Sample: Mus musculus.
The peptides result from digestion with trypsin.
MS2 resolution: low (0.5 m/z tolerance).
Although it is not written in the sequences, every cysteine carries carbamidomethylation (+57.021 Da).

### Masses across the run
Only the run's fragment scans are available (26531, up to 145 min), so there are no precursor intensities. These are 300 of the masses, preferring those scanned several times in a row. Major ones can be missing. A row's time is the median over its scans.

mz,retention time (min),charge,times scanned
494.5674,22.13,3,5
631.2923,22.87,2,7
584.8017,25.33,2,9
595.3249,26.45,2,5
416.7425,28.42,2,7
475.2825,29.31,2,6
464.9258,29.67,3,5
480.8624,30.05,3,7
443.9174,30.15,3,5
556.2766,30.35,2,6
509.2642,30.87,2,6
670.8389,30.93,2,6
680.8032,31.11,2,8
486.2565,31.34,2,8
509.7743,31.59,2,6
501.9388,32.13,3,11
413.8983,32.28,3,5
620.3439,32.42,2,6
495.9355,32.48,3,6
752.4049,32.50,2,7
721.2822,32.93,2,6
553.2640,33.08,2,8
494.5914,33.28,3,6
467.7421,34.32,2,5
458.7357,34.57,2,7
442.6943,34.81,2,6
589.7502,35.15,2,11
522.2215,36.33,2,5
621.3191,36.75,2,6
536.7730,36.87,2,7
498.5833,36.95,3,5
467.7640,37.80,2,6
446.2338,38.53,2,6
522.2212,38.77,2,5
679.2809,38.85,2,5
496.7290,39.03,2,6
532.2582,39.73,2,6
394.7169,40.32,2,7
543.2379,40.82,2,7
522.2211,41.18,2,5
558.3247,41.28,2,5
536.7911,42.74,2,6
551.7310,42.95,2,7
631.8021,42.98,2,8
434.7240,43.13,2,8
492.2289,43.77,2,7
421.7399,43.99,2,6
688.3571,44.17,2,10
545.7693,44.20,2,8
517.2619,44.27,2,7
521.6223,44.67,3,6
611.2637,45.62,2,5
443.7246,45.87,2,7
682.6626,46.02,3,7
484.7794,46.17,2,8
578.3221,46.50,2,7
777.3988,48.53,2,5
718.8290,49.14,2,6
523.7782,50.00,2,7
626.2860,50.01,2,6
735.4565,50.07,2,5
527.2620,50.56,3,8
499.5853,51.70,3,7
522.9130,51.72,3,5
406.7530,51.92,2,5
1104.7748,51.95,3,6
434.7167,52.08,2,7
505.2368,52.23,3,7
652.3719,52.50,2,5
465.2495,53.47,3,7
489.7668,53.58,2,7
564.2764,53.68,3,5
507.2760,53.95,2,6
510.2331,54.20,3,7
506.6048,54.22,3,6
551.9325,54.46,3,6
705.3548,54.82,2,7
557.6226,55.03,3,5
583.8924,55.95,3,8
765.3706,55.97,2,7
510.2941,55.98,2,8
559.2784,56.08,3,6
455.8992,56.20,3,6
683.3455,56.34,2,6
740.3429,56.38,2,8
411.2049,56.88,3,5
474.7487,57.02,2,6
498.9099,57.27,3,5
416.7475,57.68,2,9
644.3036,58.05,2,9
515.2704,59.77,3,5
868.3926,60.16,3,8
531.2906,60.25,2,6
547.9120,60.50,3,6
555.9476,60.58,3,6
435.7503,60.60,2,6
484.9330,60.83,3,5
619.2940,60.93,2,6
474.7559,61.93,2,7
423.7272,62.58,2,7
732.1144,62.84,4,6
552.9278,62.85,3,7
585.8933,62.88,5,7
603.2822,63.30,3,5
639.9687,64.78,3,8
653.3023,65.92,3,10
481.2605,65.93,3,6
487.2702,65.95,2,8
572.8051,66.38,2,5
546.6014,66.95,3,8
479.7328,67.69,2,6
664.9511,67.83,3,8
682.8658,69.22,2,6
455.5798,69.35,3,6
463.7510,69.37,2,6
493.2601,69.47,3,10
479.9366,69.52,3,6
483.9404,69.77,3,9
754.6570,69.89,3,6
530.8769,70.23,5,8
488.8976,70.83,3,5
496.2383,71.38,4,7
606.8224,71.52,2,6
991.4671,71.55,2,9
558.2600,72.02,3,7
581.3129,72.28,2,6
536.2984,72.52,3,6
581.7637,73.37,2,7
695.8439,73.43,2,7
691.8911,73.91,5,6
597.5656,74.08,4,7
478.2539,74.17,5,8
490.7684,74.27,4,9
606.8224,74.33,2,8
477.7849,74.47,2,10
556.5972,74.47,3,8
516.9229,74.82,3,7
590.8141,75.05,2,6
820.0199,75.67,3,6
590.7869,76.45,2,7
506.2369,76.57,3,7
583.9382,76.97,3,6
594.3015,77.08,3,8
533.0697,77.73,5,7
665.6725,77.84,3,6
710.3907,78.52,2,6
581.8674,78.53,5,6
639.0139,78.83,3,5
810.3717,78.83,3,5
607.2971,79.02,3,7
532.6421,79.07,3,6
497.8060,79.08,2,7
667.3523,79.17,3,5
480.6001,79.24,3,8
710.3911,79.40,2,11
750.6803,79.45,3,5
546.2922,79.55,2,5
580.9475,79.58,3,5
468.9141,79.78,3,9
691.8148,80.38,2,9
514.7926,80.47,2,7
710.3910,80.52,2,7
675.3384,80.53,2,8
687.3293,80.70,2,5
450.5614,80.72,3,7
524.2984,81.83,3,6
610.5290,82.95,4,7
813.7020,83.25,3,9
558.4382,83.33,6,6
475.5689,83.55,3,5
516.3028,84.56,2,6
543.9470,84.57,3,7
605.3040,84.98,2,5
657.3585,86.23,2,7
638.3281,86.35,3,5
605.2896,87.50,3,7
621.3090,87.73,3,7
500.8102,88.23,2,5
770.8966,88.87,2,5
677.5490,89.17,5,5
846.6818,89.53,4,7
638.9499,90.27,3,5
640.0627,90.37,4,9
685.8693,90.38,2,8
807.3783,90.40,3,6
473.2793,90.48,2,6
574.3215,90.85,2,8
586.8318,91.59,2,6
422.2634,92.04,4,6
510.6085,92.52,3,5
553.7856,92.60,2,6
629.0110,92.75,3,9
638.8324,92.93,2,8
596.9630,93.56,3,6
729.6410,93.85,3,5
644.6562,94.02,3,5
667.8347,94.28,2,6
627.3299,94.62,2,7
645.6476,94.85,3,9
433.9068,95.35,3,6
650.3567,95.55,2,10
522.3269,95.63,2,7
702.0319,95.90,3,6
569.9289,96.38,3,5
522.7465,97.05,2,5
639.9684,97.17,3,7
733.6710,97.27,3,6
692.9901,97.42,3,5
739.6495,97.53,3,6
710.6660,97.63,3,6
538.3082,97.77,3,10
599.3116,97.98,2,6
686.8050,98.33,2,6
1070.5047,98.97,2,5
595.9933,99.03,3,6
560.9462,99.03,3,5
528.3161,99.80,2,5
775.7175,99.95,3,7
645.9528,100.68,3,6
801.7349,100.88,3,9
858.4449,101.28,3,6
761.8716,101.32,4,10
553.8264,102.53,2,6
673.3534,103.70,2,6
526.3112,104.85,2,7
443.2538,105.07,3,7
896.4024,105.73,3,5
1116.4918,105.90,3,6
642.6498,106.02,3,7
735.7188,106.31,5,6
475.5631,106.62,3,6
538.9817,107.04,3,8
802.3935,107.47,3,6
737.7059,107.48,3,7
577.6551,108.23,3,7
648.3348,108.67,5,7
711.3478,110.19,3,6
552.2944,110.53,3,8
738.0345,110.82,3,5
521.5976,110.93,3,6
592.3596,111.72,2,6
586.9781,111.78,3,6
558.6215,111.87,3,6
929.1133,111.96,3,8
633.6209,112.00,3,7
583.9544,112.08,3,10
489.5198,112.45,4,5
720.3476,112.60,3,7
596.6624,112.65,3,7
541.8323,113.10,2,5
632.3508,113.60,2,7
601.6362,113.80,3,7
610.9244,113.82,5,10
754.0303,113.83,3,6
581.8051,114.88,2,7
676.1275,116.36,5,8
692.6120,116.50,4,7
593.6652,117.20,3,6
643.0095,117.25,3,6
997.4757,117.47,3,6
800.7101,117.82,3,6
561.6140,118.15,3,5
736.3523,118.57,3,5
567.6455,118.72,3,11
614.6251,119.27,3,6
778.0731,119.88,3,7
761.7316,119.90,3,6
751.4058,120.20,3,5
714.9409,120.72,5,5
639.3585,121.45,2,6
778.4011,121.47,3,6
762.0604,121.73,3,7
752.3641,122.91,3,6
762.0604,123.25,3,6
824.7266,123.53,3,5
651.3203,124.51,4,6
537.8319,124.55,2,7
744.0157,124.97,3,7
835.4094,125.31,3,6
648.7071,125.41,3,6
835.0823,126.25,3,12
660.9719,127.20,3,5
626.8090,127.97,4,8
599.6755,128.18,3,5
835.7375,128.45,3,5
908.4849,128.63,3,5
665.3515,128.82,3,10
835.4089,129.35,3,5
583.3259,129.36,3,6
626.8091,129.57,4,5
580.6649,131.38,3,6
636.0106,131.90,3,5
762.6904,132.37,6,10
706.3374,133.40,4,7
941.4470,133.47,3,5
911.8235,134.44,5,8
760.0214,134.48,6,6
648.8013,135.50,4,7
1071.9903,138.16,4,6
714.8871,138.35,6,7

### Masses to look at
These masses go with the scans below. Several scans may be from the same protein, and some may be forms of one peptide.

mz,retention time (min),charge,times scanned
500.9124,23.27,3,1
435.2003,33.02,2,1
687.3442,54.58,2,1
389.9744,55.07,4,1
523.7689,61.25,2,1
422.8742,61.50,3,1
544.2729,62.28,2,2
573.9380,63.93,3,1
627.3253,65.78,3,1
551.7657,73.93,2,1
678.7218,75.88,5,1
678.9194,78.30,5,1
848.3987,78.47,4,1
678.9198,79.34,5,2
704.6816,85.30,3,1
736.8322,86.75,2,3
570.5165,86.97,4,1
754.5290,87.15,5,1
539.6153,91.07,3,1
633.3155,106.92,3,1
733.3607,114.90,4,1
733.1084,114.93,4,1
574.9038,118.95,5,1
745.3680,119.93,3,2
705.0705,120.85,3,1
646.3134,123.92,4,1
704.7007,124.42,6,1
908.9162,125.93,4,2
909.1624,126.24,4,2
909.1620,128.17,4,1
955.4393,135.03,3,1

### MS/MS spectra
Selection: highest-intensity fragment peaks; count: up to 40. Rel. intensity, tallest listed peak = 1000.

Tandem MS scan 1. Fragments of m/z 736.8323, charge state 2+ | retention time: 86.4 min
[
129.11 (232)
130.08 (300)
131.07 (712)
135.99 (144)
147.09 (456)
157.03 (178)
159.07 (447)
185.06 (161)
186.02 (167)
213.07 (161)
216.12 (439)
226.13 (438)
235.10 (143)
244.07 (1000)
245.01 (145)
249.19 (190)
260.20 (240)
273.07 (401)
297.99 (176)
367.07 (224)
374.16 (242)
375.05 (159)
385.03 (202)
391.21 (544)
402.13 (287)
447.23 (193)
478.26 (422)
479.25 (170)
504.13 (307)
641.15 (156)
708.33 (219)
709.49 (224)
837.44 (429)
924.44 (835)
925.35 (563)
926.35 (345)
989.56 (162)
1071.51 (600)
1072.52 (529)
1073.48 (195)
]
Match: SANEFSETESMLK - 0.99
Protein: Leukotriene A-4 hydrolase (Lta4h, P24527)
Peak identities:
| m/z | ion |
|---|---|
| 129.11 | y(1)-H2O |
| 130.08 | y(1)-NH3 |
| 131.07 | a(2) |
| 147.09 | y(1) |
| 159.07 | b(2) |
| 260.20 | y(2) |
| 273.07 | b(3) |
| 374.16 | a(4) or y(3)-NH3 |
| 385.03 | b(4)-NH3 |
| 391.21 | y(3) |
| 402.13 | b(4) |
| 478.26 | y(4) |
| 479.25 | y(4)+i |
| 708.33 | y(6) |
| 837.44 | y(7) |
| 924.44 | y(8) |
| 925.35 | y(8)+i |
| 1071.51 | y(9) |

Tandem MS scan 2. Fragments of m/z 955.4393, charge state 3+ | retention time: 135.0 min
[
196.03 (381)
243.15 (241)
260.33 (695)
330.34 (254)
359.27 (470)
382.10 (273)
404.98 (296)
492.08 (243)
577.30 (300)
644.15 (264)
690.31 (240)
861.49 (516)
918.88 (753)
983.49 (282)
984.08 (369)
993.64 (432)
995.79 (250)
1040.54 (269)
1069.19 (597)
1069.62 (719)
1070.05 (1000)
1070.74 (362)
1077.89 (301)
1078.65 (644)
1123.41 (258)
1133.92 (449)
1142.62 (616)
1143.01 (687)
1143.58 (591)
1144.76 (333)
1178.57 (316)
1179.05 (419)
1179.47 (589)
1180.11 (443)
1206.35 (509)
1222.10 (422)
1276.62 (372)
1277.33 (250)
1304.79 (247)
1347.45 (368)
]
Match: no peptide assigned

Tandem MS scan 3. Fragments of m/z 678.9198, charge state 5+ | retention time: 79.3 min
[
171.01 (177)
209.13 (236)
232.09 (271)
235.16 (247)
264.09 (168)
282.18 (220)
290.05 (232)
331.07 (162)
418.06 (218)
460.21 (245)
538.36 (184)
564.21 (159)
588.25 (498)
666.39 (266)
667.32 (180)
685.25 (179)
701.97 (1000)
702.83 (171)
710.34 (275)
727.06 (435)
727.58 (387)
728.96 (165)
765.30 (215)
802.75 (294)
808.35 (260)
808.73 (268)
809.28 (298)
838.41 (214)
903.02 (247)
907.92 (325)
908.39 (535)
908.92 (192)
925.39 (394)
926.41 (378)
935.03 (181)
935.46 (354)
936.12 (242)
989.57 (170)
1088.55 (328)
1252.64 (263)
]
Match: VACEQPPSVEN[+0.9840]GVAHPHSEIYYSGDKVTYR - 0.65 or none of these - 0.35
Protein: Coagulation factor XIII B chain (F13b, Q07968), if the peptide is right
Peak identities:
| m/z | ion |
|---|---|
| 171.01 | b(2) |
| 331.07 | b(3) |
| 460.21 | b(4) |
| 538.36 | y(4) |
| 588.25 | b(5) |
| 666.39 | y(5) |
| 685.25 | b(6) |
| 727.06 | y(19)^3 |
| 765.30 | b(7)-NH3 |
| 808.73 | y(21)^3 |
| 838.41 | y(7) |
| 907.92 | y(15)^2 |
| 925.39 | y(8) |
| 935.46 | y(25)^3 |
| 1088.55 | y(9) |
| 1252.64 | y(22)-H2O^2 or b(12)-NH3 |

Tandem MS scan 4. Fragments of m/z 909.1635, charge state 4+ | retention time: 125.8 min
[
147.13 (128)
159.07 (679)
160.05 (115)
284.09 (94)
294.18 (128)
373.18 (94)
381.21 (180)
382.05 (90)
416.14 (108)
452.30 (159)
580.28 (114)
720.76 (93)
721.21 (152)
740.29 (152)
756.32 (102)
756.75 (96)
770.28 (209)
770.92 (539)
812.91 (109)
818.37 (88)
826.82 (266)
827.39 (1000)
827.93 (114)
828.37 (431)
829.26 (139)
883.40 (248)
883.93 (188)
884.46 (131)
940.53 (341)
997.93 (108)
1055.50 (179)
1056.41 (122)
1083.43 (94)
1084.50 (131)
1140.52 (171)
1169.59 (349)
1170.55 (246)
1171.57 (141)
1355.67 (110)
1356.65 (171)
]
Match: KDEPNNHGSGEDCVIILDN[+0.9840]GLWNDISCQASFK - 0.60 or KDEPNNHGSGEDCVIILDNGLWNDISCQASFK with an M+1 precursor - 0.15 or KDEPNNHGSGEDCVIILDNGLWN[+0.9840]DISCQASFK - 0.10 or none of these - 0.15
Protein: Mannose-binding protein A (Mbl1, P39039)
Peak identities (top candidate):
| m/z | ion |
|---|---|
| 147.13 | y(1) |
| 159.07 | imm. W |
| 294.18 | y(2) |
| 373.18 | b(3) |
| 381.21 | y(3) |
| 452.30 | y(4) |
| 580.28 | y(5) |
| 720.76 | b(13)^2 |
| 740.29 | y(6) |
| 770.28 | b(14)^2 |
| 818.37 | b(7)-NH3 |
| 826.82 | b(15)^2 |
| 827.39 | y(7) |
| 883.40 | b(16)^2 |
| 940.53 | y(8) |
| 997.93 | b(18)^2 |
| 1055.50 | y(9) |
| 1056.41 | y(9)+i |
| 1083.43 | b(20)^2 |
| 1169.59 | y(10) |
| 1170.55 | y(10)+i |
| 1355.67 | y(11) |

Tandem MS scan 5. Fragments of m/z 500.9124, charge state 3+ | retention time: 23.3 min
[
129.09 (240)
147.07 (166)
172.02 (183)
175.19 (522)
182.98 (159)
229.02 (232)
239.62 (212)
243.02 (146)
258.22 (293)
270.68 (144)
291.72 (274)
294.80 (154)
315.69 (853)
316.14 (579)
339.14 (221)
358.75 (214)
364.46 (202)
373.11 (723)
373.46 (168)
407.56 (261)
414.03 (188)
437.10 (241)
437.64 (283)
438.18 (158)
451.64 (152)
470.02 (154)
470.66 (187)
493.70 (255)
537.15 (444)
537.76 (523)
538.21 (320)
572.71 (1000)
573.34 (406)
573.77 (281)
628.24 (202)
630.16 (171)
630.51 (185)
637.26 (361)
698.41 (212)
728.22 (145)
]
Match: no confident match

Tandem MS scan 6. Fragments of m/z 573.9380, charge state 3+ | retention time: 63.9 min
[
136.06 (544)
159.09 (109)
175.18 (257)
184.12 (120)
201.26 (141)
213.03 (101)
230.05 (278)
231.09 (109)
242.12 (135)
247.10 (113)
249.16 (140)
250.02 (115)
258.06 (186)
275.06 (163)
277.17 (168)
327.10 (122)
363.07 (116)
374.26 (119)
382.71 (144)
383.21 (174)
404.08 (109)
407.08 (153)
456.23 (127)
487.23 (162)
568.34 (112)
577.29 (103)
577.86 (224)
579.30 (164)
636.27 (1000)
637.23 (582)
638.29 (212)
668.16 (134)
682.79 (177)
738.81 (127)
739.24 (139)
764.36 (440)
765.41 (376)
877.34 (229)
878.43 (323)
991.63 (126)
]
Match: CNEYYLLKGSETSR - 0.99
Protein: Coagulation factor XIII B chain (F13b, Q07968)
Peak identities:
| m/z | ion |
|---|---|
| 136.06 | imm. Y |
| 175.18 | y(1) |
| 247.10 | a(2) |
| 258.06 | b(2)-NH3 |
| 275.06 | b(2) |
| 363.07 | y(3) |
| 382.71 | y(7)^2 |
| 404.08 | b(3) |
| 577.29 | y(10)^2 |
| 579.30 | y(5) |
| 636.27 | y(6) |
| 764.36 | y(7) |
| 877.34 | y(8) |

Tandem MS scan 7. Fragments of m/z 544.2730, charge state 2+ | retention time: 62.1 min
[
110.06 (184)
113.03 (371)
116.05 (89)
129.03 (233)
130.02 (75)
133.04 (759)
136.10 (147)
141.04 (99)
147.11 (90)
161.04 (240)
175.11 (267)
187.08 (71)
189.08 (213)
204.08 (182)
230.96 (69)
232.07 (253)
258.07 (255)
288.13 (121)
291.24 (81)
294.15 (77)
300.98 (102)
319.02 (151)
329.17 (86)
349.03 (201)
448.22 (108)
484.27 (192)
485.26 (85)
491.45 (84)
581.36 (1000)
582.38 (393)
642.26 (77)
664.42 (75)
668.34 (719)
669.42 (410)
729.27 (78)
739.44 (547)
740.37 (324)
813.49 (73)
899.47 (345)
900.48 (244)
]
Match: GMCASPPVIR - 0.99
Protein: Coagulation factor XIII B chain (F13b, Q07968)
Peak identities:
| m/z | ion |
|---|---|
| 161.04 | a(2) |
| 175.11 | y(1) |
| 189.08 | b(2) |
| 288.13 | y(2) |
| 291.24 | y(5)^2 |
| 349.03 | b(3) |
| 484.27 | y(4) |
| 485.26 | y(4)+i |
| 581.36 | y(5) |
| 582.38 | y(5)+i |
| 668.34 | y(6) |
| 669.42 | y(6)+i |
| 739.44 | y(7) |
| 740.37 | y(7)+i |
| 899.47 | y(8) |
| 900.48 | y(8)+i |

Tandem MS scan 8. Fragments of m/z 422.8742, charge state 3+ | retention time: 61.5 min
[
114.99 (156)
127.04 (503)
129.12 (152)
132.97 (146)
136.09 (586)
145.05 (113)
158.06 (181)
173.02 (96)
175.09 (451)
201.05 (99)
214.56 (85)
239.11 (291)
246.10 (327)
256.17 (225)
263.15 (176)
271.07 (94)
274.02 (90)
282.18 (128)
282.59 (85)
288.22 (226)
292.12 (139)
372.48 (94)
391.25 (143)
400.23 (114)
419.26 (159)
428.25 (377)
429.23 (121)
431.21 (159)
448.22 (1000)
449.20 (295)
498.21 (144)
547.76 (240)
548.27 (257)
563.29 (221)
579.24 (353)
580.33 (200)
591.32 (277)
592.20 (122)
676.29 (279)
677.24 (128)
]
Match: GDVRYPMCIR - 0.99
Protein: Coagulation factor XIII B chain (F13b, Q07968)
Peak identities:
| m/z | ion |
|---|---|
| 136.09 | imm. Y |
| 145.05 | a(2) |
| 158.06 | y(1)-NH3 |
| 173.02 | b(2) |
| 175.09 | y(1) |
| 214.56 | b(4)^2 |
| 288.22 | y(2) |
| 400.23 | a(4) |
| 428.25 | b(4) |
| 429.23 | b(4)+i |
| 431.21 | y(3)-NH3 |
| 448.22 | y(3) |
| 449.20 | y(3)+i |
| 498.21 | y(7)^2 |
| 548.27 | y(8)^2 |
| 579.24 | y(4) |
| 591.32 | b(5) |
| 592.20 | b(5)+i |
| 676.29 | y(5) |
| 677.24 | y(5)+i |

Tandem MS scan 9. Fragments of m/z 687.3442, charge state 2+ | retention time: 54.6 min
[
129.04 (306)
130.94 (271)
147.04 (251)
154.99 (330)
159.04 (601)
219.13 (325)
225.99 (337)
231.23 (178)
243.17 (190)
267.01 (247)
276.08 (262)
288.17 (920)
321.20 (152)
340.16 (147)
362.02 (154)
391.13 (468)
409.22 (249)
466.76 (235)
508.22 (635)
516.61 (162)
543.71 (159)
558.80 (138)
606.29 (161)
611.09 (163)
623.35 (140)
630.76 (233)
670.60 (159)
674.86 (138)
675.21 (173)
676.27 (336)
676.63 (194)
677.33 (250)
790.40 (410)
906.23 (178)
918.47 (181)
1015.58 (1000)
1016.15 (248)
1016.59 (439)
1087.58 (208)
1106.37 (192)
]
Match: SAEAPQNPAVYAR - 0.99
Protein: Semaphorin-3F (Sema3f, O88632)
Peak identities:
| m/z | ion |
|---|---|
| 130.94 | a(2) |
| 159.04 | b(2) |
| 288.17 | b(3) |
| 391.13 | y(3)-H2O |
| 409.22 | y(3) |
| 508.22 | y(4) |
| 543.71 | y(10)^2 |
| 676.27 | y(6) |
| 790.40 | y(7) |
| 918.47 | y(8) |
| 1015.58 | y(9) |

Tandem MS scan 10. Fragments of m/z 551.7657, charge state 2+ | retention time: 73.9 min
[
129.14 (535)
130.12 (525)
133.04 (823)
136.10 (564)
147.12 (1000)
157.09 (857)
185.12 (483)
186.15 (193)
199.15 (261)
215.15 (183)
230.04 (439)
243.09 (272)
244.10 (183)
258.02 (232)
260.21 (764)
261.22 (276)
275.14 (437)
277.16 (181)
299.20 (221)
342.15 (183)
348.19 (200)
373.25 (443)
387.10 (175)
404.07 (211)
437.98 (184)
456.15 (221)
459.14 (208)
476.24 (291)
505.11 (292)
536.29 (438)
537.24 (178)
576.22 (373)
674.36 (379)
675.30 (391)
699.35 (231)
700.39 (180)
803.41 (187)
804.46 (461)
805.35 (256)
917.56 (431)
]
Against scan 6, the neutral mass is about 617.28 Da lighter. The peaks in common include that scan's b(2) and b(3). Moved by the same mass: that scan's y(7) to 147.12 (y(1) here), y(8) to 260.21 (y(2) here).
Match: CNEYYLLK - 0.99
Protein: Coagulation factor XIII B chain (F13b, Q07968)
Peak identities:
| m/z | ion |
|---|---|
| 129.14 | y(1)-H2O |
| 133.04 | a(1) |
| 136.10 | imm. Y |
| 147.12 | y(1) |
| 243.09 | y(2)-NH3 |
| 258.02 | b(2)-NH3 |
| 260.21 | y(2) |
| 275.14 | b(2) |
| 373.25 | y(3) |
| 387.10 | b(3)-NH3 |
| 404.07 | b(3) |
| 536.29 | y(4) |
| 537.24 | y(4)+i |
| 699.35 | y(5) |

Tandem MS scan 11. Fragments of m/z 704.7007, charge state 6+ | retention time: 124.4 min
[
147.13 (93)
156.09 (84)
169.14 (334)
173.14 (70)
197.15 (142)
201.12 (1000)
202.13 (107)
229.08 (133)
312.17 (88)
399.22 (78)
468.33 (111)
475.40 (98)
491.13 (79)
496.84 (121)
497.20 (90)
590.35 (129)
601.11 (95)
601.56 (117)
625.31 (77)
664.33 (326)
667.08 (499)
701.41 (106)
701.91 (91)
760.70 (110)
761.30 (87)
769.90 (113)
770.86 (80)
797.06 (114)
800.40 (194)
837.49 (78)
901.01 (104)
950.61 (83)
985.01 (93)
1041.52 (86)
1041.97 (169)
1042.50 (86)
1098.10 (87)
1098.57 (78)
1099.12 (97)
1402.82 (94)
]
Match: no peptide assigned

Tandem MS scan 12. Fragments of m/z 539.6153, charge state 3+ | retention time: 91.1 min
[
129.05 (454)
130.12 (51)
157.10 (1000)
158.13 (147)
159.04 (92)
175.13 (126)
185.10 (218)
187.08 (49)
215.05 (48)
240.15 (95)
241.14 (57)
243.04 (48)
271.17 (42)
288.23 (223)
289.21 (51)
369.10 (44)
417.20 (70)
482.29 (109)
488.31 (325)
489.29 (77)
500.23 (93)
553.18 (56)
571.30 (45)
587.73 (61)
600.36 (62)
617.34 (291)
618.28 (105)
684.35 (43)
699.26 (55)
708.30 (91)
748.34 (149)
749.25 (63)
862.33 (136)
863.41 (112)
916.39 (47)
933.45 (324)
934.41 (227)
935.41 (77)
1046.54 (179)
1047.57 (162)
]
Match: AIEEKLANMEAEIR - 0.99
Protein: Mannose-binding protein A (Mbl1, P39039)
Peak identities:
| m/z | ion |
|---|---|
| 157.10 | a(2) or y(1)-H2O |
| 175.13 | y(1) |
| 185.10 | b(2) |
| 271.17 | y(2)-NH3 |
| 288.23 | y(2) |
| 417.20 | y(3) |
| 488.31 | y(4) |
| 489.29 | y(4)+i |
| 571.30 | b(5) |
| 587.73 | y(10)^2 |
| 600.36 | y(5)-NH3 |
| 617.34 | y(5) |
| 618.28 | y(5)+i |
| 684.35 | b(6) |
| 748.34 | y(6) |
| 749.25 | y(6)+i |
| 862.33 | y(7) |
| 916.39 | y(8)-NH3 |
| 933.45 | y(8) |
| 934.41 | y(8)+i |
| 1046.54 | y(9) |

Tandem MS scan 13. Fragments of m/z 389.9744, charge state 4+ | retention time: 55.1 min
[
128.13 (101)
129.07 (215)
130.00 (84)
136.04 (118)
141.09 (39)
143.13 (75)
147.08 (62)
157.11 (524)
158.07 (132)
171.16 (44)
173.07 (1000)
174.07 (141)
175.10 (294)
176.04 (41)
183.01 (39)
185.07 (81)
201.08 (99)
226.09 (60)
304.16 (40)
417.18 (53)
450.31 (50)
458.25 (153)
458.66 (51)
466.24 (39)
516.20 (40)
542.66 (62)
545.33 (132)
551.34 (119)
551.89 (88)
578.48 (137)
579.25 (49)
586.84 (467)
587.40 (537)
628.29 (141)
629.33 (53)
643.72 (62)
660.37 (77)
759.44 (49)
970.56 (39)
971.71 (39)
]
Match: TVAIAADRVDKIER - 0.99
Protein: Odorant-binding protein 1a (Obp1a, Q9D3H2)
Peak identities:
| m/z | ion |
|---|---|
| 157.11 | y(1)-H2O |
| 173.07 | a(2) |
| 175.10 | y(1) |
| 183.01 | b(2)-H2O |
| 201.08 | b(2) |
| 304.16 | y(2) |
| 417.18 | y(3) |
| 458.25 | y(7)^2 |
| 545.33 | y(4) |
| 551.34 | y(9)^2 |
| 586.84 | y(10)^2 |
| 660.37 | y(5) |
| 759.44 | y(6) |

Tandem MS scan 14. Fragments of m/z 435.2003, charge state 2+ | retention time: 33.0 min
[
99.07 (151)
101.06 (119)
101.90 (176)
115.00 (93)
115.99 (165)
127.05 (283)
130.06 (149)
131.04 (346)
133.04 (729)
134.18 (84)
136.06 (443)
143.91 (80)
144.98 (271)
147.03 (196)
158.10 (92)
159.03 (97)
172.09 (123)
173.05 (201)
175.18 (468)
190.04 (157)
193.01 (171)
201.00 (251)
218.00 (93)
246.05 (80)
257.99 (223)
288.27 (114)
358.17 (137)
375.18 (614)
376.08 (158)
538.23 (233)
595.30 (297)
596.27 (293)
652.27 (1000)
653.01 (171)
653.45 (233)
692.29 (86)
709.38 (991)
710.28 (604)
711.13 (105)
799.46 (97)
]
Match: CGGGYSLR - 0.99
Protein: Coagulation factor XIII B chain (F13b, Q07968)
Peak identities:
| m/z | ion |
|---|---|
| 133.04 | a(1) |
| 136.06 | imm. Y |
| 158.10 | y(1)-NH3 |
| 175.18 | y(1) |
| 190.04 | a(2) |
| 218.00 | b(2) |
| 288.27 | y(2) |
| 358.17 | y(3)-NH3 |
| 375.18 | y(3) |
| 376.08 | y(3)+i |
| 538.23 | y(4) |
| 595.30 | y(5) |
| 652.27 | y(6) |
| 692.29 | y(7)-NH3 |
| 709.38 | y(7) |

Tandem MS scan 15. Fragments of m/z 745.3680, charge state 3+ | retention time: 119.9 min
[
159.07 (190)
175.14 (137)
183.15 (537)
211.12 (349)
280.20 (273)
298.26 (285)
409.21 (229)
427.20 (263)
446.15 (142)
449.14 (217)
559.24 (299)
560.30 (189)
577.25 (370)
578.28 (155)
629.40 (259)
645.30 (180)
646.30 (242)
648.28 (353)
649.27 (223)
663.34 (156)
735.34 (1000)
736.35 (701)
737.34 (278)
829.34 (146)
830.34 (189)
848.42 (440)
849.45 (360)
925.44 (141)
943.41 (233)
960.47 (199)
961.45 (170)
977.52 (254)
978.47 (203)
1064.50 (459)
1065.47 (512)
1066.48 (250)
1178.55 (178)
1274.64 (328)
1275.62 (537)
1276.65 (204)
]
Match: QGYNLSPSIPLSEISAQCNR - 0.99
Protein: Coagulation factor XIII B chain (F13b, Q07968)
Peak identities:
| m/z | ion |
|---|---|
| 175.14 | y(1) |
| 446.15 | b(4)-NH3 |
| 449.14 | y(3) |
| 559.24 | y(4)-H2O or b(5)-NH3 |
| 577.25 | y(4) |
| 578.28 | y(4)+i |
| 645.30 | b(6)-H2O |
| 646.30 | b(6)-NH3 |
| 648.28 | y(5) |
| 663.34 | b(6) |
| 735.34 | y(6) |
| 829.34 | b(16)^2 or b(8)-H2O |
| 848.42 | y(7) |
| 943.41 | y(17)^2 or b(9)-NH3 |
| 960.47 | b(9) |
| 977.52 | y(8) |
| 1064.50 | y(9) |
| 1274.64 | y(11) |

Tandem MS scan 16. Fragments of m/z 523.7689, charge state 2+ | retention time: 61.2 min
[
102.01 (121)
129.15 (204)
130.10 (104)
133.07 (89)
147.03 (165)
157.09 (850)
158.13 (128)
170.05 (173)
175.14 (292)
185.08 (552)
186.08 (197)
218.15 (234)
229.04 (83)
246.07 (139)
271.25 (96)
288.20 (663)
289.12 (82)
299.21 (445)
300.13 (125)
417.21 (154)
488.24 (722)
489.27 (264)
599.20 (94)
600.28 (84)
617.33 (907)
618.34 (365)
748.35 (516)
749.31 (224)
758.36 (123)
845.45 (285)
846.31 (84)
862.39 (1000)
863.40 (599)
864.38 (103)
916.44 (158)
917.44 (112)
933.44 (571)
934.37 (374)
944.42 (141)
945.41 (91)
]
Compared with scan 12, the neutral mass is about 570.30 Da lighter. Recurring here: scan 12's y(1), y(2), y(3), y(4), y(5), y(6), y(7) and y(8).
Match: LANMEAEIR - 0.99
Protein: Mannose-binding protein A (Mbl1, P39039)
Peak identities:
| m/z | ion |
|---|---|
| 157.09 | a(2) |
| 175.14 | y(1) |
| 185.08 | b(2) |
| 271.25 | a(3) or y(2)-NH3 |
| 288.20 | y(2) |
| 299.21 | b(3) |
| 417.21 | y(3) |
| 488.24 | y(4) |
| 489.27 | y(4)+i |
| 617.33 | y(5) |
| 618.34 | y(5)+i |
| 748.35 | y(6) |
| 749.31 | y(6)+i |
| 845.45 | y(7)-NH3 |
| 846.31 | y(7)-NH3+i |
| 862.39 | y(7) |
| 863.40 | y(7)+i |
| 916.44 | y(8)-NH3 |
| 917.44 | y(8)-NH3+i |
| 933.44 | y(8) |
| 934.37 | y(8)+i |

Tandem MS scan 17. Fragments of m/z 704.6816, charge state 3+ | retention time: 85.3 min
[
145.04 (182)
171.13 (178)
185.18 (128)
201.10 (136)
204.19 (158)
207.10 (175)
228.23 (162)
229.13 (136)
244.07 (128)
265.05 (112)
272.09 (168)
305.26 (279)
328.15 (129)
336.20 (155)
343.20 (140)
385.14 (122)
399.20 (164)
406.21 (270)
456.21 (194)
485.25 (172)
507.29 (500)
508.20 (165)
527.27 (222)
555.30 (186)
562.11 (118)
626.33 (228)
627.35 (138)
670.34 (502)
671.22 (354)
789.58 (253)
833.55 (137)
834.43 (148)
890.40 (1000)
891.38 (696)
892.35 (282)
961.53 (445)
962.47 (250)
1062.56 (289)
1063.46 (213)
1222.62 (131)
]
Match: VKDIVAYTCTAGYYTTTGK - 0.99
Protein: Coagulation factor XIII B chain (F13b, Q07968)
Peak identities:
| m/z | ion |
|---|---|
| 204.19 | y(2) |
| 228.23 | b(2) |
| 305.26 | y(3) |
| 343.20 | b(3) |
| 406.21 | y(4) |
| 456.21 | b(4) |
| 507.29 | y(5) |
| 508.20 | y(5)+i |
| 527.27 | a(5) |
| 555.30 | b(5) |
| 626.33 | b(6) |
| 670.34 | y(6) |
| 789.58 | b(7) |
| 833.55 | y(7) |
| 890.40 | y(8) or b(8) |
| 961.53 | y(9) |
| 962.47 | y(9)+i |
| 1062.56 | y(10) |
| 1063.46 | y(10)+i |
| 1222.62 | b(11) or y(11) |

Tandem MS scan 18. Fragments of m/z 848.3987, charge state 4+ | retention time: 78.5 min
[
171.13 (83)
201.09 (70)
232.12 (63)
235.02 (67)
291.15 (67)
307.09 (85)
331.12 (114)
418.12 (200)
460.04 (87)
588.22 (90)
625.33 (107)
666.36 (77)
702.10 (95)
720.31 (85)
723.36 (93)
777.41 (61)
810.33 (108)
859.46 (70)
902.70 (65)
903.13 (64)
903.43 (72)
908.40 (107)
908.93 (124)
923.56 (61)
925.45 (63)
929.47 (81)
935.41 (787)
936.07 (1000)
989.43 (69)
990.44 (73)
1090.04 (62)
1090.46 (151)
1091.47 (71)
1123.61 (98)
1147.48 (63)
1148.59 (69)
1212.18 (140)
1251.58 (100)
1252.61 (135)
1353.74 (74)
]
Match: unidentified

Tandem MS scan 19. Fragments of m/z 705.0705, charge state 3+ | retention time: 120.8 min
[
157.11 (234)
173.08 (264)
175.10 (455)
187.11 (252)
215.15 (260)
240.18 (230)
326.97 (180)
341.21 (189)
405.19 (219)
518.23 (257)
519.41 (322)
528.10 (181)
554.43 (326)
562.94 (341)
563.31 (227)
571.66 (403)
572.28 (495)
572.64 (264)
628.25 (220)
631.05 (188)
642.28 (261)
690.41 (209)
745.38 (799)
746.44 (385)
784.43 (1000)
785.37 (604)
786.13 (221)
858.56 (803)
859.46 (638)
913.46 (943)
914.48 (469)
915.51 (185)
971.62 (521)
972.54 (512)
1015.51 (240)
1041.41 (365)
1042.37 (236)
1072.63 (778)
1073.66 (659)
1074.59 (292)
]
Match: AIRGLGTDEKTLINILTER - 0.99
Protein: Annexin A3 (Anxa3, O35639)
Peak identities:
| m/z | ion |
|---|---|
| 157.11 | a(2) or y(1)-H2O |
| 175.10 | y(1) |
| 341.21 | b(3) |
| 405.19 | y(3) |
| 518.23 | y(4) |
| 562.94 | b(11)-H2O^2 |
| 572.28 | b(11)^2 |
| 628.25 | b(12)^2 |
| 745.38 | y(6) |
| 746.44 | y(6)+i |
| 784.43 | b(8) |
| 785.37 | b(8)+i |
| 858.56 | y(7) or y(15)^2 |
| 913.46 | b(9) |
| 914.48 | b(9)+i |
| 971.62 | y(8) |
| 1041.41 | b(10) |
| 1042.37 | b(10)+i |
| 1072.63 | y(9) |
| 1073.66 | y(9)+i |

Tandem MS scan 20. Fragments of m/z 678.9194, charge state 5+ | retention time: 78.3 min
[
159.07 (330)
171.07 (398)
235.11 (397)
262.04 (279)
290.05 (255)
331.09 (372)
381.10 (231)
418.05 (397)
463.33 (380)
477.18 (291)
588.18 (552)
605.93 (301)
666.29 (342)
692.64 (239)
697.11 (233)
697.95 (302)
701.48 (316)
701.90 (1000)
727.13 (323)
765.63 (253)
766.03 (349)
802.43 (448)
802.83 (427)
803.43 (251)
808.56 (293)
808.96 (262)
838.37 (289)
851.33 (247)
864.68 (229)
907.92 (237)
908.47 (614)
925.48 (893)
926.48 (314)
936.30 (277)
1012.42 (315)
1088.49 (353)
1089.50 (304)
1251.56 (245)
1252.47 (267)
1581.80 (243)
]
Match: VACEQPPSVEN[+0.9840]GVAHPHSEIYYSGDKVTYR - 0.40 or none of these - 0.60
Protein: Coagulation factor XIII B chain (F13b, Q07968), if the peptide is right
Peak identities:
| m/z | ion |
|---|---|
| 171.07 | b(2) |
| 331.09 | b(3) |
| 463.33 | y(8)^2 |
| 588.18 | b(5) |
| 605.93 | y(15)^3 |
| 666.29 | y(5) |
| 727.13 | y(19)^3 |
| 765.63 | y(20)^3 |
| 808.56 | y(21)^3 |
| 838.37 | y(7) |
| 851.33 | b(8)-H2O |
| 907.92 | y(15)^2 |
| 925.48 | y(8) |
| 926.48 | y(8)+i |
| 1012.42 | y(17)^2 |
| 1088.49 | y(9) |
| 1089.50 | y(9)+i |
| 1251.56 | y(10) |
| 1252.47 | b(12)-NH3 |

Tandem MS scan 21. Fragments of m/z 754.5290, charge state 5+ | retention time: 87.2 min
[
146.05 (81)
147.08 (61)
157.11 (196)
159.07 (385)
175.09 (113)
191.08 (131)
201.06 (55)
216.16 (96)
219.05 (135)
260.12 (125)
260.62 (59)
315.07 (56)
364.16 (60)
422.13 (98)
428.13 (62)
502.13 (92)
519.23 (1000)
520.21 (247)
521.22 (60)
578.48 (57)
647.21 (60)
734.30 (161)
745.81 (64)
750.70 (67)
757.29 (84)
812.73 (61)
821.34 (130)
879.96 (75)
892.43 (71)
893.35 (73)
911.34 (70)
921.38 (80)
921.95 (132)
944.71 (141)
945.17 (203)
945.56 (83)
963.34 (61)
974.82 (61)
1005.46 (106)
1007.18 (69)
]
Match: MSYGCSSGYKTTGGKDEEVVHCLSAGWSSQPSCR - 0.60 or none of these - 0.40
Protein: Coagulation factor XIII B chain (F13b, Q07968), if the peptide is right
Peak identities:
| m/z | ion |
|---|---|
| 157.11 | y(1)-H2O |
| 159.07 | imm. W |
| 175.09 | y(1) |
| 191.08 | a(2) |
| 201.06 | b(2)-H2O |
| 219.05 | b(2) |
| 260.12 | y(4)^2 |
| 364.16 | b(3)-H2O |
| 422.13 | y(3) |
| 502.13 | y(4)-NH3 |
| 519.23 | y(4) |
| 520.21 | y(4)+i |
| 647.21 | y(5) |
| 734.30 | y(6) |
| 821.34 | y(7) |

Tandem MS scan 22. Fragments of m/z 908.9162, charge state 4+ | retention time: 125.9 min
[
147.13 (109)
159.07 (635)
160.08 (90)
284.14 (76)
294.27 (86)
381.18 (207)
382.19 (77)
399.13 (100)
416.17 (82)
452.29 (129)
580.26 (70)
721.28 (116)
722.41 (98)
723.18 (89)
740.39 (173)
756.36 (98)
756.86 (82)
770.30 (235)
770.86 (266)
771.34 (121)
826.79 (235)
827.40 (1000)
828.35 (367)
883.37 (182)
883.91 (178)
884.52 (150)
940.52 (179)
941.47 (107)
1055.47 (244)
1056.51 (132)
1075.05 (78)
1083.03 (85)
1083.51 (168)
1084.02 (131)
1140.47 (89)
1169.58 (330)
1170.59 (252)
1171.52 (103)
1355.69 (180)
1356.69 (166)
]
Match: KDEPNNHGSGEDCVIILDNGLWNDISCQASFK - 0.90
Protein: Mannose-binding protein A (Mbl1, P39039)
Peak identities:
| m/z | ion |
|---|---|
| 147.13 | y(1) |
| 159.07 | imm. W |
| 294.27 | y(2) |
| 381.18 | y(3) |
| 382.19 | y(3)+i |
| 452.29 | y(4) |
| 580.26 | y(5) |
| 740.39 | y(6) |
| 770.30 | b(14)^2 |
| 826.79 | b(15)^2 |
| 827.40 | y(7) |
| 828.35 | y(7)+i |
| 883.37 | b(16)^2 |
| 940.52 | y(8) |
| 941.47 | y(8)+i |
| 1055.47 | y(9) |
| 1056.51 | y(9)+i |
| 1083.03 | b(20)^2 |
| 1169.58 | y(10) |
| 1170.59 | y(10)+i |
| 1355.69 | y(11) |
| 1356.69 | y(11)+i |

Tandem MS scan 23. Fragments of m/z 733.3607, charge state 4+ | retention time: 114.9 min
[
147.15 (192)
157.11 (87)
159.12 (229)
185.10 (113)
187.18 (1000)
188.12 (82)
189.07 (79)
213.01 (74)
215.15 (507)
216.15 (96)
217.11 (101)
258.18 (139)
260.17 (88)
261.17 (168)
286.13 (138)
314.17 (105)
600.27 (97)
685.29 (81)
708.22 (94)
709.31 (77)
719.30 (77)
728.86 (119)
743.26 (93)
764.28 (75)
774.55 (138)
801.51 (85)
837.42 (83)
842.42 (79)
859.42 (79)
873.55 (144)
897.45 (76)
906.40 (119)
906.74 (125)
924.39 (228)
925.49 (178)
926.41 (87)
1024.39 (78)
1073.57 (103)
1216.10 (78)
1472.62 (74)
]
Match: TLVWSEKEQVEKSANEFSETESMLK with an M+1 precursor - 0.90
Protein: Leukotriene A-4 hydrolase (Lta4h, P24527)
Peak identities:
| m/z | ion |
|---|---|
| 147.15 | y(1) |
| 159.12 | imm. W |
| 187.18 | a(2) |
| 215.15 | b(2) |
| 260.17 | y(2) |
| 286.13 | a(3) |
| 314.17 | b(3) |
| 708.22 | y(6) |
| 728.86 | parent-H2O^4 |
| 837.42 | y(7) |
| 924.39 | y(8) |
| 1073.57 | a(9) |
| 1472.62 | y(13) |

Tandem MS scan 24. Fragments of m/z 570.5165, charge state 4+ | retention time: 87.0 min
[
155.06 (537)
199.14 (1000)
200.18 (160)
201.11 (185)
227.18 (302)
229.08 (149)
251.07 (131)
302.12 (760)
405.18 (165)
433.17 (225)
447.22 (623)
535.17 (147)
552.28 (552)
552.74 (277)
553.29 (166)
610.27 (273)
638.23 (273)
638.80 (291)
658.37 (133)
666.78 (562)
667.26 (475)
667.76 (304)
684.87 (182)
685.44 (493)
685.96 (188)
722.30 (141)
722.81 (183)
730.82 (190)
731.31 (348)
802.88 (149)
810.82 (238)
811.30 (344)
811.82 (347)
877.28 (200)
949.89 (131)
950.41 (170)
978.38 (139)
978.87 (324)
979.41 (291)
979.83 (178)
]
Match: IIPGFMCQGGDFTRHN[+0.9840]GTGGR - 0.99
Protein: Peptidyl-prolyl cis-trans isomerase A (Ppia, P17742)
Peak identities:
| m/z | ion |
|---|---|
| 199.14 | a(2) |
| 227.18 | b(2) |
| 447.22 | y(5) |
| 552.28 | y(10)^2 |
| 610.27 | y(11)^2 |
| 638.23 | y(12)^2 |
| 666.78 | y(13)^2 |
| 731.31 | y(14)^2 |
| 811.30 | y(15)^2 |
| 949.89 | y(17)^2 |
| 978.87 | y(18)^2 |

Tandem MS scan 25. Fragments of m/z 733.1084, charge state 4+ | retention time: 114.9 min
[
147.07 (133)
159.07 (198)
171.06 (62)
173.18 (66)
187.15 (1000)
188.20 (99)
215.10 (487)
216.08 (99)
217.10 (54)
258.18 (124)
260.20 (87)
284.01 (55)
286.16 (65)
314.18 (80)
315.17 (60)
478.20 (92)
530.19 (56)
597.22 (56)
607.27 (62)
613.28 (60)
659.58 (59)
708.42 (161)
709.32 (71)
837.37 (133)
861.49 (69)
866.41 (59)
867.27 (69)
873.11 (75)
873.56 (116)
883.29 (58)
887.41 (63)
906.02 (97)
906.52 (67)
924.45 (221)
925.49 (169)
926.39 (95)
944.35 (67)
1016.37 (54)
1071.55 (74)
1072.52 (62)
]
Against scan 1, the neutral mass is about 1456.75 Da heavier. The peaks in common include scan 1's y(1), y(2), y(4), y(6), y(7), y(8) and y(9).
Match: TLVWSEKEQVEKSANEFSETESMLK - 0.90
Protein: Leukotriene A-4 hydrolase (Lta4h, P24527)
Peak identities:
| m/z | ion |
|---|---|
| 147.07 | y(1) |
| 159.07 | imm. W |
| 187.15 | a(2) |
| 215.10 | b(2) |
| 260.20 | y(2) |
| 286.16 | a(3) |
| 314.18 | b(3) |
| 478.20 | y(4) |
| 607.27 | y(5) |
| 708.42 | y(6) |
| 709.32 | y(6)+i |
| 837.37 | y(7) |
| 906.02 | y(16)-H2O^2 or y(23)^3 |
| 924.45 | y(8) |
| 1071.55 | y(9) |
| 1072.52 | y(9)+i |

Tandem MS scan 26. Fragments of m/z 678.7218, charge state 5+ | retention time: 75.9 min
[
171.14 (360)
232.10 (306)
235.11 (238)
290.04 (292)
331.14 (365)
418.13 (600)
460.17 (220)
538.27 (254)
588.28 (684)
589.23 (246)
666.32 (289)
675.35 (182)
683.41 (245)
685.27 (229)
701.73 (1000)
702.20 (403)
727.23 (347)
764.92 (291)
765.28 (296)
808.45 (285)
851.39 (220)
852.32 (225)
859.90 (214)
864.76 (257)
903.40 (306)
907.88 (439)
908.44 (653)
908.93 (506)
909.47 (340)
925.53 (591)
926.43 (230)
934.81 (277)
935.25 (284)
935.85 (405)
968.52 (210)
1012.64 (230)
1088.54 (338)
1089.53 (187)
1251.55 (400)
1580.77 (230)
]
Match: VACEQPPSVENGVAHPHSEIYYSGDKVTYR - 0.99
Protein: Coagulation factor XIII B chain (F13b, Q07968)
Peak identities:
| m/z | ion |
|---|---|
| 171.14 | b(2) |
| 331.14 | b(3) |
| 460.17 | b(4) |
| 538.27 | y(4) |
| 588.28 | b(5) |
| 589.23 | b(5)+i |
| 666.32 | y(5) |
| 685.27 | b(6) |
| 727.23 | y(19)^3 |
| 765.28 | b(7)-NH3 or y(20)^3 |
| 808.45 | y(21)^3 |
| 851.39 | b(8)-H2O |
| 852.32 | b(8)-NH3 |
| 859.90 | y(14)^2 |
| 907.88 | y(15)^2 |
| 908.93 | b(25)^3 |
| 925.53 | y(8) |
| 926.43 | y(8)+i |
| 934.81 | y(25)^3 |
| 968.52 | b(9) |
| 1088.54 | y(9) |
| 1089.53 | y(9)+i |
| 1251.55 | y(10) |
| 1580.77 | y(13) |

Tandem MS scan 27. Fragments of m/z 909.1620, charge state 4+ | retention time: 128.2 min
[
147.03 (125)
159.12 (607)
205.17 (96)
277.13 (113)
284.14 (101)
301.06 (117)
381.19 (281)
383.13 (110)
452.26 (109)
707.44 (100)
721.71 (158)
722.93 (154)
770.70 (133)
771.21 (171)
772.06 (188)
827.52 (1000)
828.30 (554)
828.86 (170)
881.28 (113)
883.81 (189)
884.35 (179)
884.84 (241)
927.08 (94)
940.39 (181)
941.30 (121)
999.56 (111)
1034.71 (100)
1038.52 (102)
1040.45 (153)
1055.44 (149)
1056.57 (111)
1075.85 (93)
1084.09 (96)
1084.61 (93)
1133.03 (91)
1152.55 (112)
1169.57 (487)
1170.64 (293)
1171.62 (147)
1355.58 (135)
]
Match: KDEPN[+0.9840]NHGSGEDCVIILDNGLWNDISCQASFK - 0.35 or KDEPNN[+0.9840]HGSGEDCVIILDNGLWNDISCQASFK - 0.30 or KDEPNNHGSGEDCVIILDN[+0.9840]GLWNDISCQASFK - 0.15 or none of these - 0.20
Protein: Mannose-binding protein A (Mbl1, P39039), if the peptide is right
Peak identities (top candidate):
| m/z | ion |
|---|---|
| 147.03 | y(1) |
| 159.12 | imm. W |
| 277.13 | y(2)-NH3 |
| 381.19 | y(3) |
| 452.26 | y(4) |
| 721.71 | b(13)^2 |
| 770.70 | b(14)^2 |
| 827.52 | b(15)^2 or y(7) |
| 883.81 | b(16)^2 |
| 940.39 | y(8) |
| 941.30 | y(8)+i |
| 1038.52 | y(18)-H2O^2 or y(9)-NH3 |
| 1055.44 | y(9) |
| 1056.57 | y(9)+i |
| 1152.55 | y(10)-NH3 |
| 1169.57 | y(10) |
| 1170.64 | y(10)+i |
| 1355.58 | y(11) |

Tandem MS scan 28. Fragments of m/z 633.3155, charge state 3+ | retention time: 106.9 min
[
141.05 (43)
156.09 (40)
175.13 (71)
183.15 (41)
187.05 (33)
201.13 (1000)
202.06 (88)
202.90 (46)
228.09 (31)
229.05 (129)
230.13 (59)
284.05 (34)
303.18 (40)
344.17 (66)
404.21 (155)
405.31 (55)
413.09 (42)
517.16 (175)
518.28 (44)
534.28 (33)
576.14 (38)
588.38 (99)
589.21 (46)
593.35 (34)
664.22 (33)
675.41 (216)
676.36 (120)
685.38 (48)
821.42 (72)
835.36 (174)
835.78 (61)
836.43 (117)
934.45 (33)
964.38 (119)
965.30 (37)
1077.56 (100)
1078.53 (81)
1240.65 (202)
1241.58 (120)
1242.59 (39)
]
Match: DIDSVKYLECSALTQR - 0.99
Protein: Ras-related C3 botulinum toxin substrate 2 (Rac2, Q05144)
Peak identities:
| m/z | ion |
|---|---|
| 175.13 | y(1) |
| 201.13 | a(2) |
| 229.05 | b(2) |
| 303.18 | y(2) |
| 344.17 | b(3) |
| 404.21 | y(3) |
| 405.31 | y(3)+i |
| 413.09 | b(4)-H2O |
| 517.16 | y(4) |
| 518.28 | y(4)+i |
| 588.38 | y(5) |
| 589.21 | y(5)+i |
| 675.41 | y(6) |
| 676.36 | y(6)+i |
| 821.42 | b(7) |
| 835.36 | y(7) or y(14)^2 |
| 934.45 | b(8) |
| 964.38 | y(8) |
| 965.30 | y(8)+i |
| 1077.56 | y(9) |
| 1078.53 | y(9)+i |
| 1240.65 | y(10) |
| 1241.58 | y(10)+i |

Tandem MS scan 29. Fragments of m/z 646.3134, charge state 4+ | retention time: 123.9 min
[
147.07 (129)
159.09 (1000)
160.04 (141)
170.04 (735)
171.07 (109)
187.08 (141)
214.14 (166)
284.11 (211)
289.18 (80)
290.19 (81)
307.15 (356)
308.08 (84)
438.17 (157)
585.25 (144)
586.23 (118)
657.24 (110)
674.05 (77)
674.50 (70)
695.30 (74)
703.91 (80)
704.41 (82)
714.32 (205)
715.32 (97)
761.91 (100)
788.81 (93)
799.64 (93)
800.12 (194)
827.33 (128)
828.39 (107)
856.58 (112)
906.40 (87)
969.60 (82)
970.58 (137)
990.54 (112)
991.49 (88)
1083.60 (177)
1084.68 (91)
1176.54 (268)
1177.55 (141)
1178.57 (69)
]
Match: WNFDNRPLILHGEYIEFMCK - 0.99
Protein: Coagulation factor XIII B chain (F13b, Q07968)
Peak identities:
| m/z | ion |
|---|---|
| 147.07 | y(1) |
| 159.09 | imm. W |
| 284.11 | b(2)-NH3 |
| 289.18 | y(2)-H2O |
| 290.19 | y(2)-NH3 |
| 307.15 | y(2) |
| 438.17 | y(3) |
| 585.25 | y(4) |
| 657.24 | y(10)^2 |
| 674.05 | y(16)^3 |
| 703.91 | b(11)^2 |
| 714.32 | y(5) |
| 715.32 | y(5)+i |
| 799.64 | y(19)^3 |
| 827.33 | y(6) |
| 990.54 | y(7) |
| 991.49 | y(7)+i |
| 1176.54 | y(9) |
| 1177.55 | y(9)+i |

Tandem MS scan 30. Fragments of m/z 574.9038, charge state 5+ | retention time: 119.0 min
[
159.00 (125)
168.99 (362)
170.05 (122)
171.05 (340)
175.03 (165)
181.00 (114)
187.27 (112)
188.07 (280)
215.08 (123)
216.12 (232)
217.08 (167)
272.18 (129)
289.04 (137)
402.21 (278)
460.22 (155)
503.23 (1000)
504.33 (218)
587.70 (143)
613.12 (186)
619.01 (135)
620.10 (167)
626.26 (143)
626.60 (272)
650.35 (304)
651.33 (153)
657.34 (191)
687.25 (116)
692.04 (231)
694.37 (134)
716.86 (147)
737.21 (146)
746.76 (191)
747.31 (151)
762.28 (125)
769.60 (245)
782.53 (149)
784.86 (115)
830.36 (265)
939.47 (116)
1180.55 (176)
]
Match: NTPAFLAERLHQALKGAGTDEFTLNR - 0.90
Protein: Annexin A3 (Anxa3, O35639)
Peak identities:
| m/z | ion |
|---|---|
| 175.03 | y(1) |
| 188.07 | a(2) |
| 216.12 | b(2) |
| 272.18 | y(2)-NH3 |
| 289.04 | y(2) |
| 402.21 | y(3) |
| 503.23 | y(4) |
| 504.33 | y(4)+i |
| 626.26 | b(6)-H2O or b(18)^3 |
| 650.35 | y(5) |
| 651.33 | y(5)+i |
| 716.86 | b(13)-NH3^2 or b(13)-H2O^2 |
| 746.76 | y(14)^2 |
| 762.28 | y(6)-NH3 |
| 1180.55 | y(11) |

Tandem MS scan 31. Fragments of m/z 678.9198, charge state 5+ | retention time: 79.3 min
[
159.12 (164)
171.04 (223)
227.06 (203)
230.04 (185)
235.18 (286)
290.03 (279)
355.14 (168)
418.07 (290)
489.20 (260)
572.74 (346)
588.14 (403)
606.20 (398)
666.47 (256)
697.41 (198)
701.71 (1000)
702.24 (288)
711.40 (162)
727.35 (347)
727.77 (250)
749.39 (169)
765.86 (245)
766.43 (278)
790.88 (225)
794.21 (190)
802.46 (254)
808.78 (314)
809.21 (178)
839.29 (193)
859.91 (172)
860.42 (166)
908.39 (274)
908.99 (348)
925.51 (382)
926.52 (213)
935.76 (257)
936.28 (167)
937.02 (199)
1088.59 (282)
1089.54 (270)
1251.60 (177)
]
Match: VACEQPPSVEN[+0.9840]GVAHPHSEIYYSGDKVTYR - 0.40 or none of these - 0.60
Protein: Coagulation factor XIII B chain (F13b, Q07968), if the peptide is right
Peak identities:
| m/z | ion |
|---|---|
| 171.04 | b(2) |
| 588.14 | b(5) |
| 666.47 | y(5) |
| 727.35 | y(19)^3 |
| 790.88 | y(13)^2 |
| 808.78 | y(21)^3 |
| 859.91 | y(14)^2 |
| 908.39 | y(15)^2 or y(8)-NH3 |
| 925.51 | y(8) |
| 926.52 | y(8)+i |
| 1088.59 | y(9) |
| 1251.60 | y(10) |

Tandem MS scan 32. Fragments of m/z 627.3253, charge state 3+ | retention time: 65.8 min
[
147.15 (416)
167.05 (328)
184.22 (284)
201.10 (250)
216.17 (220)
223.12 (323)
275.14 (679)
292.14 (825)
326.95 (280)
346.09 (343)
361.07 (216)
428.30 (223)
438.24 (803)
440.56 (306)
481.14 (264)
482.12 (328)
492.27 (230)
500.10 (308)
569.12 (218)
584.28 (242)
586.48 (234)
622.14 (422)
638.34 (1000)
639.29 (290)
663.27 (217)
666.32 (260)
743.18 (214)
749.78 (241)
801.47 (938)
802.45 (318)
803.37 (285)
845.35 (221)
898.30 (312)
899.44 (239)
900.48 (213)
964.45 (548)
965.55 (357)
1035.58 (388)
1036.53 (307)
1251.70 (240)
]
Match: QMKEISQAYYTVYKK - 0.99
Protein: Annexin A3 (Anxa3, O35639)
Peak identities:
| m/z | ion |
|---|---|
| 147.15 | y(1) |
| 275.14 | y(2) |
| 346.09 | y(8)^3 |
| 438.24 | y(3) |
| 622.14 | b(10)^2 |
| 638.34 | y(5) |
| 639.29 | y(5)+i |
| 663.27 | b(11)-H2O^2 |
| 801.47 | y(6) |
| 802.45 | y(6)+i |
| 845.35 | b(7) |
| 964.45 | y(7) |
| 965.55 | y(7)+i |
| 1035.58 | y(8) |
| 1036.53 | y(8)+i |

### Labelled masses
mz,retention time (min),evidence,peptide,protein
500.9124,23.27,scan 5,unlabelled,-
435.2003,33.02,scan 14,CGGGYSLR,F13b
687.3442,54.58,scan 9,SAEAPQNPAVYAR,Sema3f
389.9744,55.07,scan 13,TVAIAADRVDKIER,Obp1a
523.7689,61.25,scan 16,LANMEAEIR,Mbl1
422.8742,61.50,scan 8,GDVRYPMCIR,F13b
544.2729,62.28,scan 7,GMCASPPVIR,F13b
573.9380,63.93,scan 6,CNEYYLLKGSETSR,F13b
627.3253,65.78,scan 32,QMKEISQAYYTVYKK,Anxa3
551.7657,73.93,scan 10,CNEYYLLK,F13b
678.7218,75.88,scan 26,VACEQPPSVENGVAHPHSEIYYSGDKVTYR,F13b
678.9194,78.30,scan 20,VACEQPPSVEN[+0.9840]GVAHPHSEIYYSGDKVTYR (only a guess),"F13b, if the peptide is right"
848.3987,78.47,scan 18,unlabelled,-
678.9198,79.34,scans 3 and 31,VACEQPPSVEN[+0.9840]GVAHPHSEIYYSGDKVTYR (uncertain),"F13b, if the peptide is right"
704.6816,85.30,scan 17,VKDIVAYTCTAGYYTTTGK,F13b
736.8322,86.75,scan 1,SANEFSETESMLK,Lta4h
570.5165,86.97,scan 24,IIPGFMCQGGDFTRHN[+0.9840]GTGGR,Ppia
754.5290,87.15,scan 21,MSYGCSSGYKTTGGKDEEVVHCLSAGWSSQPSCR (uncertain),"F13b, if the peptide is right"
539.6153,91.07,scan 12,AIEEKLANMEAEIR,Mbl1
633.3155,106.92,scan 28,DIDSVKYLECSALTQR,Rac2
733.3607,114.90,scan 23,TLVWSEKEQVEKSANEFSETESMLK with an M+1 precursor,Lta4h
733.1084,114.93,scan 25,TLVWSEKEQVEKSANEFSETESMLK,Lta4h
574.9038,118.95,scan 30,NTPAFLAERLHQALKGAGTDEFTLNR,Anxa3
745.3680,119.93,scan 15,QGYNLSPSIPLSEISAQCNR,F13b
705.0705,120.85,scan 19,AIRGLGTDEKTLINILTER,Anxa3
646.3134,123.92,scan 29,WNFDNRPLILHGEYIEFMCK,F13b
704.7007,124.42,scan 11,unlabelled,-
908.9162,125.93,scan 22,KDEPNNHGSGEDCVIILDNGLWNDISCQASFK,Mbl1
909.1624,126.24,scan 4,KDEPNNHGSGEDCVIILDN[+0.9840]GLWNDISCQASFK (modification uncertain),Mbl1
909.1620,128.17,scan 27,KDEPN[+0.9840]NHGSGEDCVIILDNGLWNDISCQASFK (only a guess),"Mbl1, if the peptide is right"
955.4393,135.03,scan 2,unlabelled,-

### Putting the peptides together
- Scans 1, 23 and 25: 2 peptides of Leukotriene A-4 hydrolase (Lta4h, P24527). These scans cover residues 219-243 of its 611 residues.
- Scans 4, 12, 16 and 22: 3 peptides of Mannose-binding protein A (Mbl1, P39039). These scans cover residues 91-104 and 201-232 of its 239 residues. Scan 27 may belong here too.
- Scans 6, 7, 8, 10, 14, 15, 17, 26 and 29: 9 peptides of Coagulation factor XIII B chain (F13b, Q07968). These scans cover residues 173-191, 335-372, 426-439, 489-518, 523-532 and 599-618 of its 669 residues. Scans 3, 20, 21 and 31 may belong here too.
- Scans 19, 30 and 32: 3 peptides of Annexin A3 (Anxa3, O35639). These scans cover residues 30-48, 124-138 and 249-274 of its 323 residues.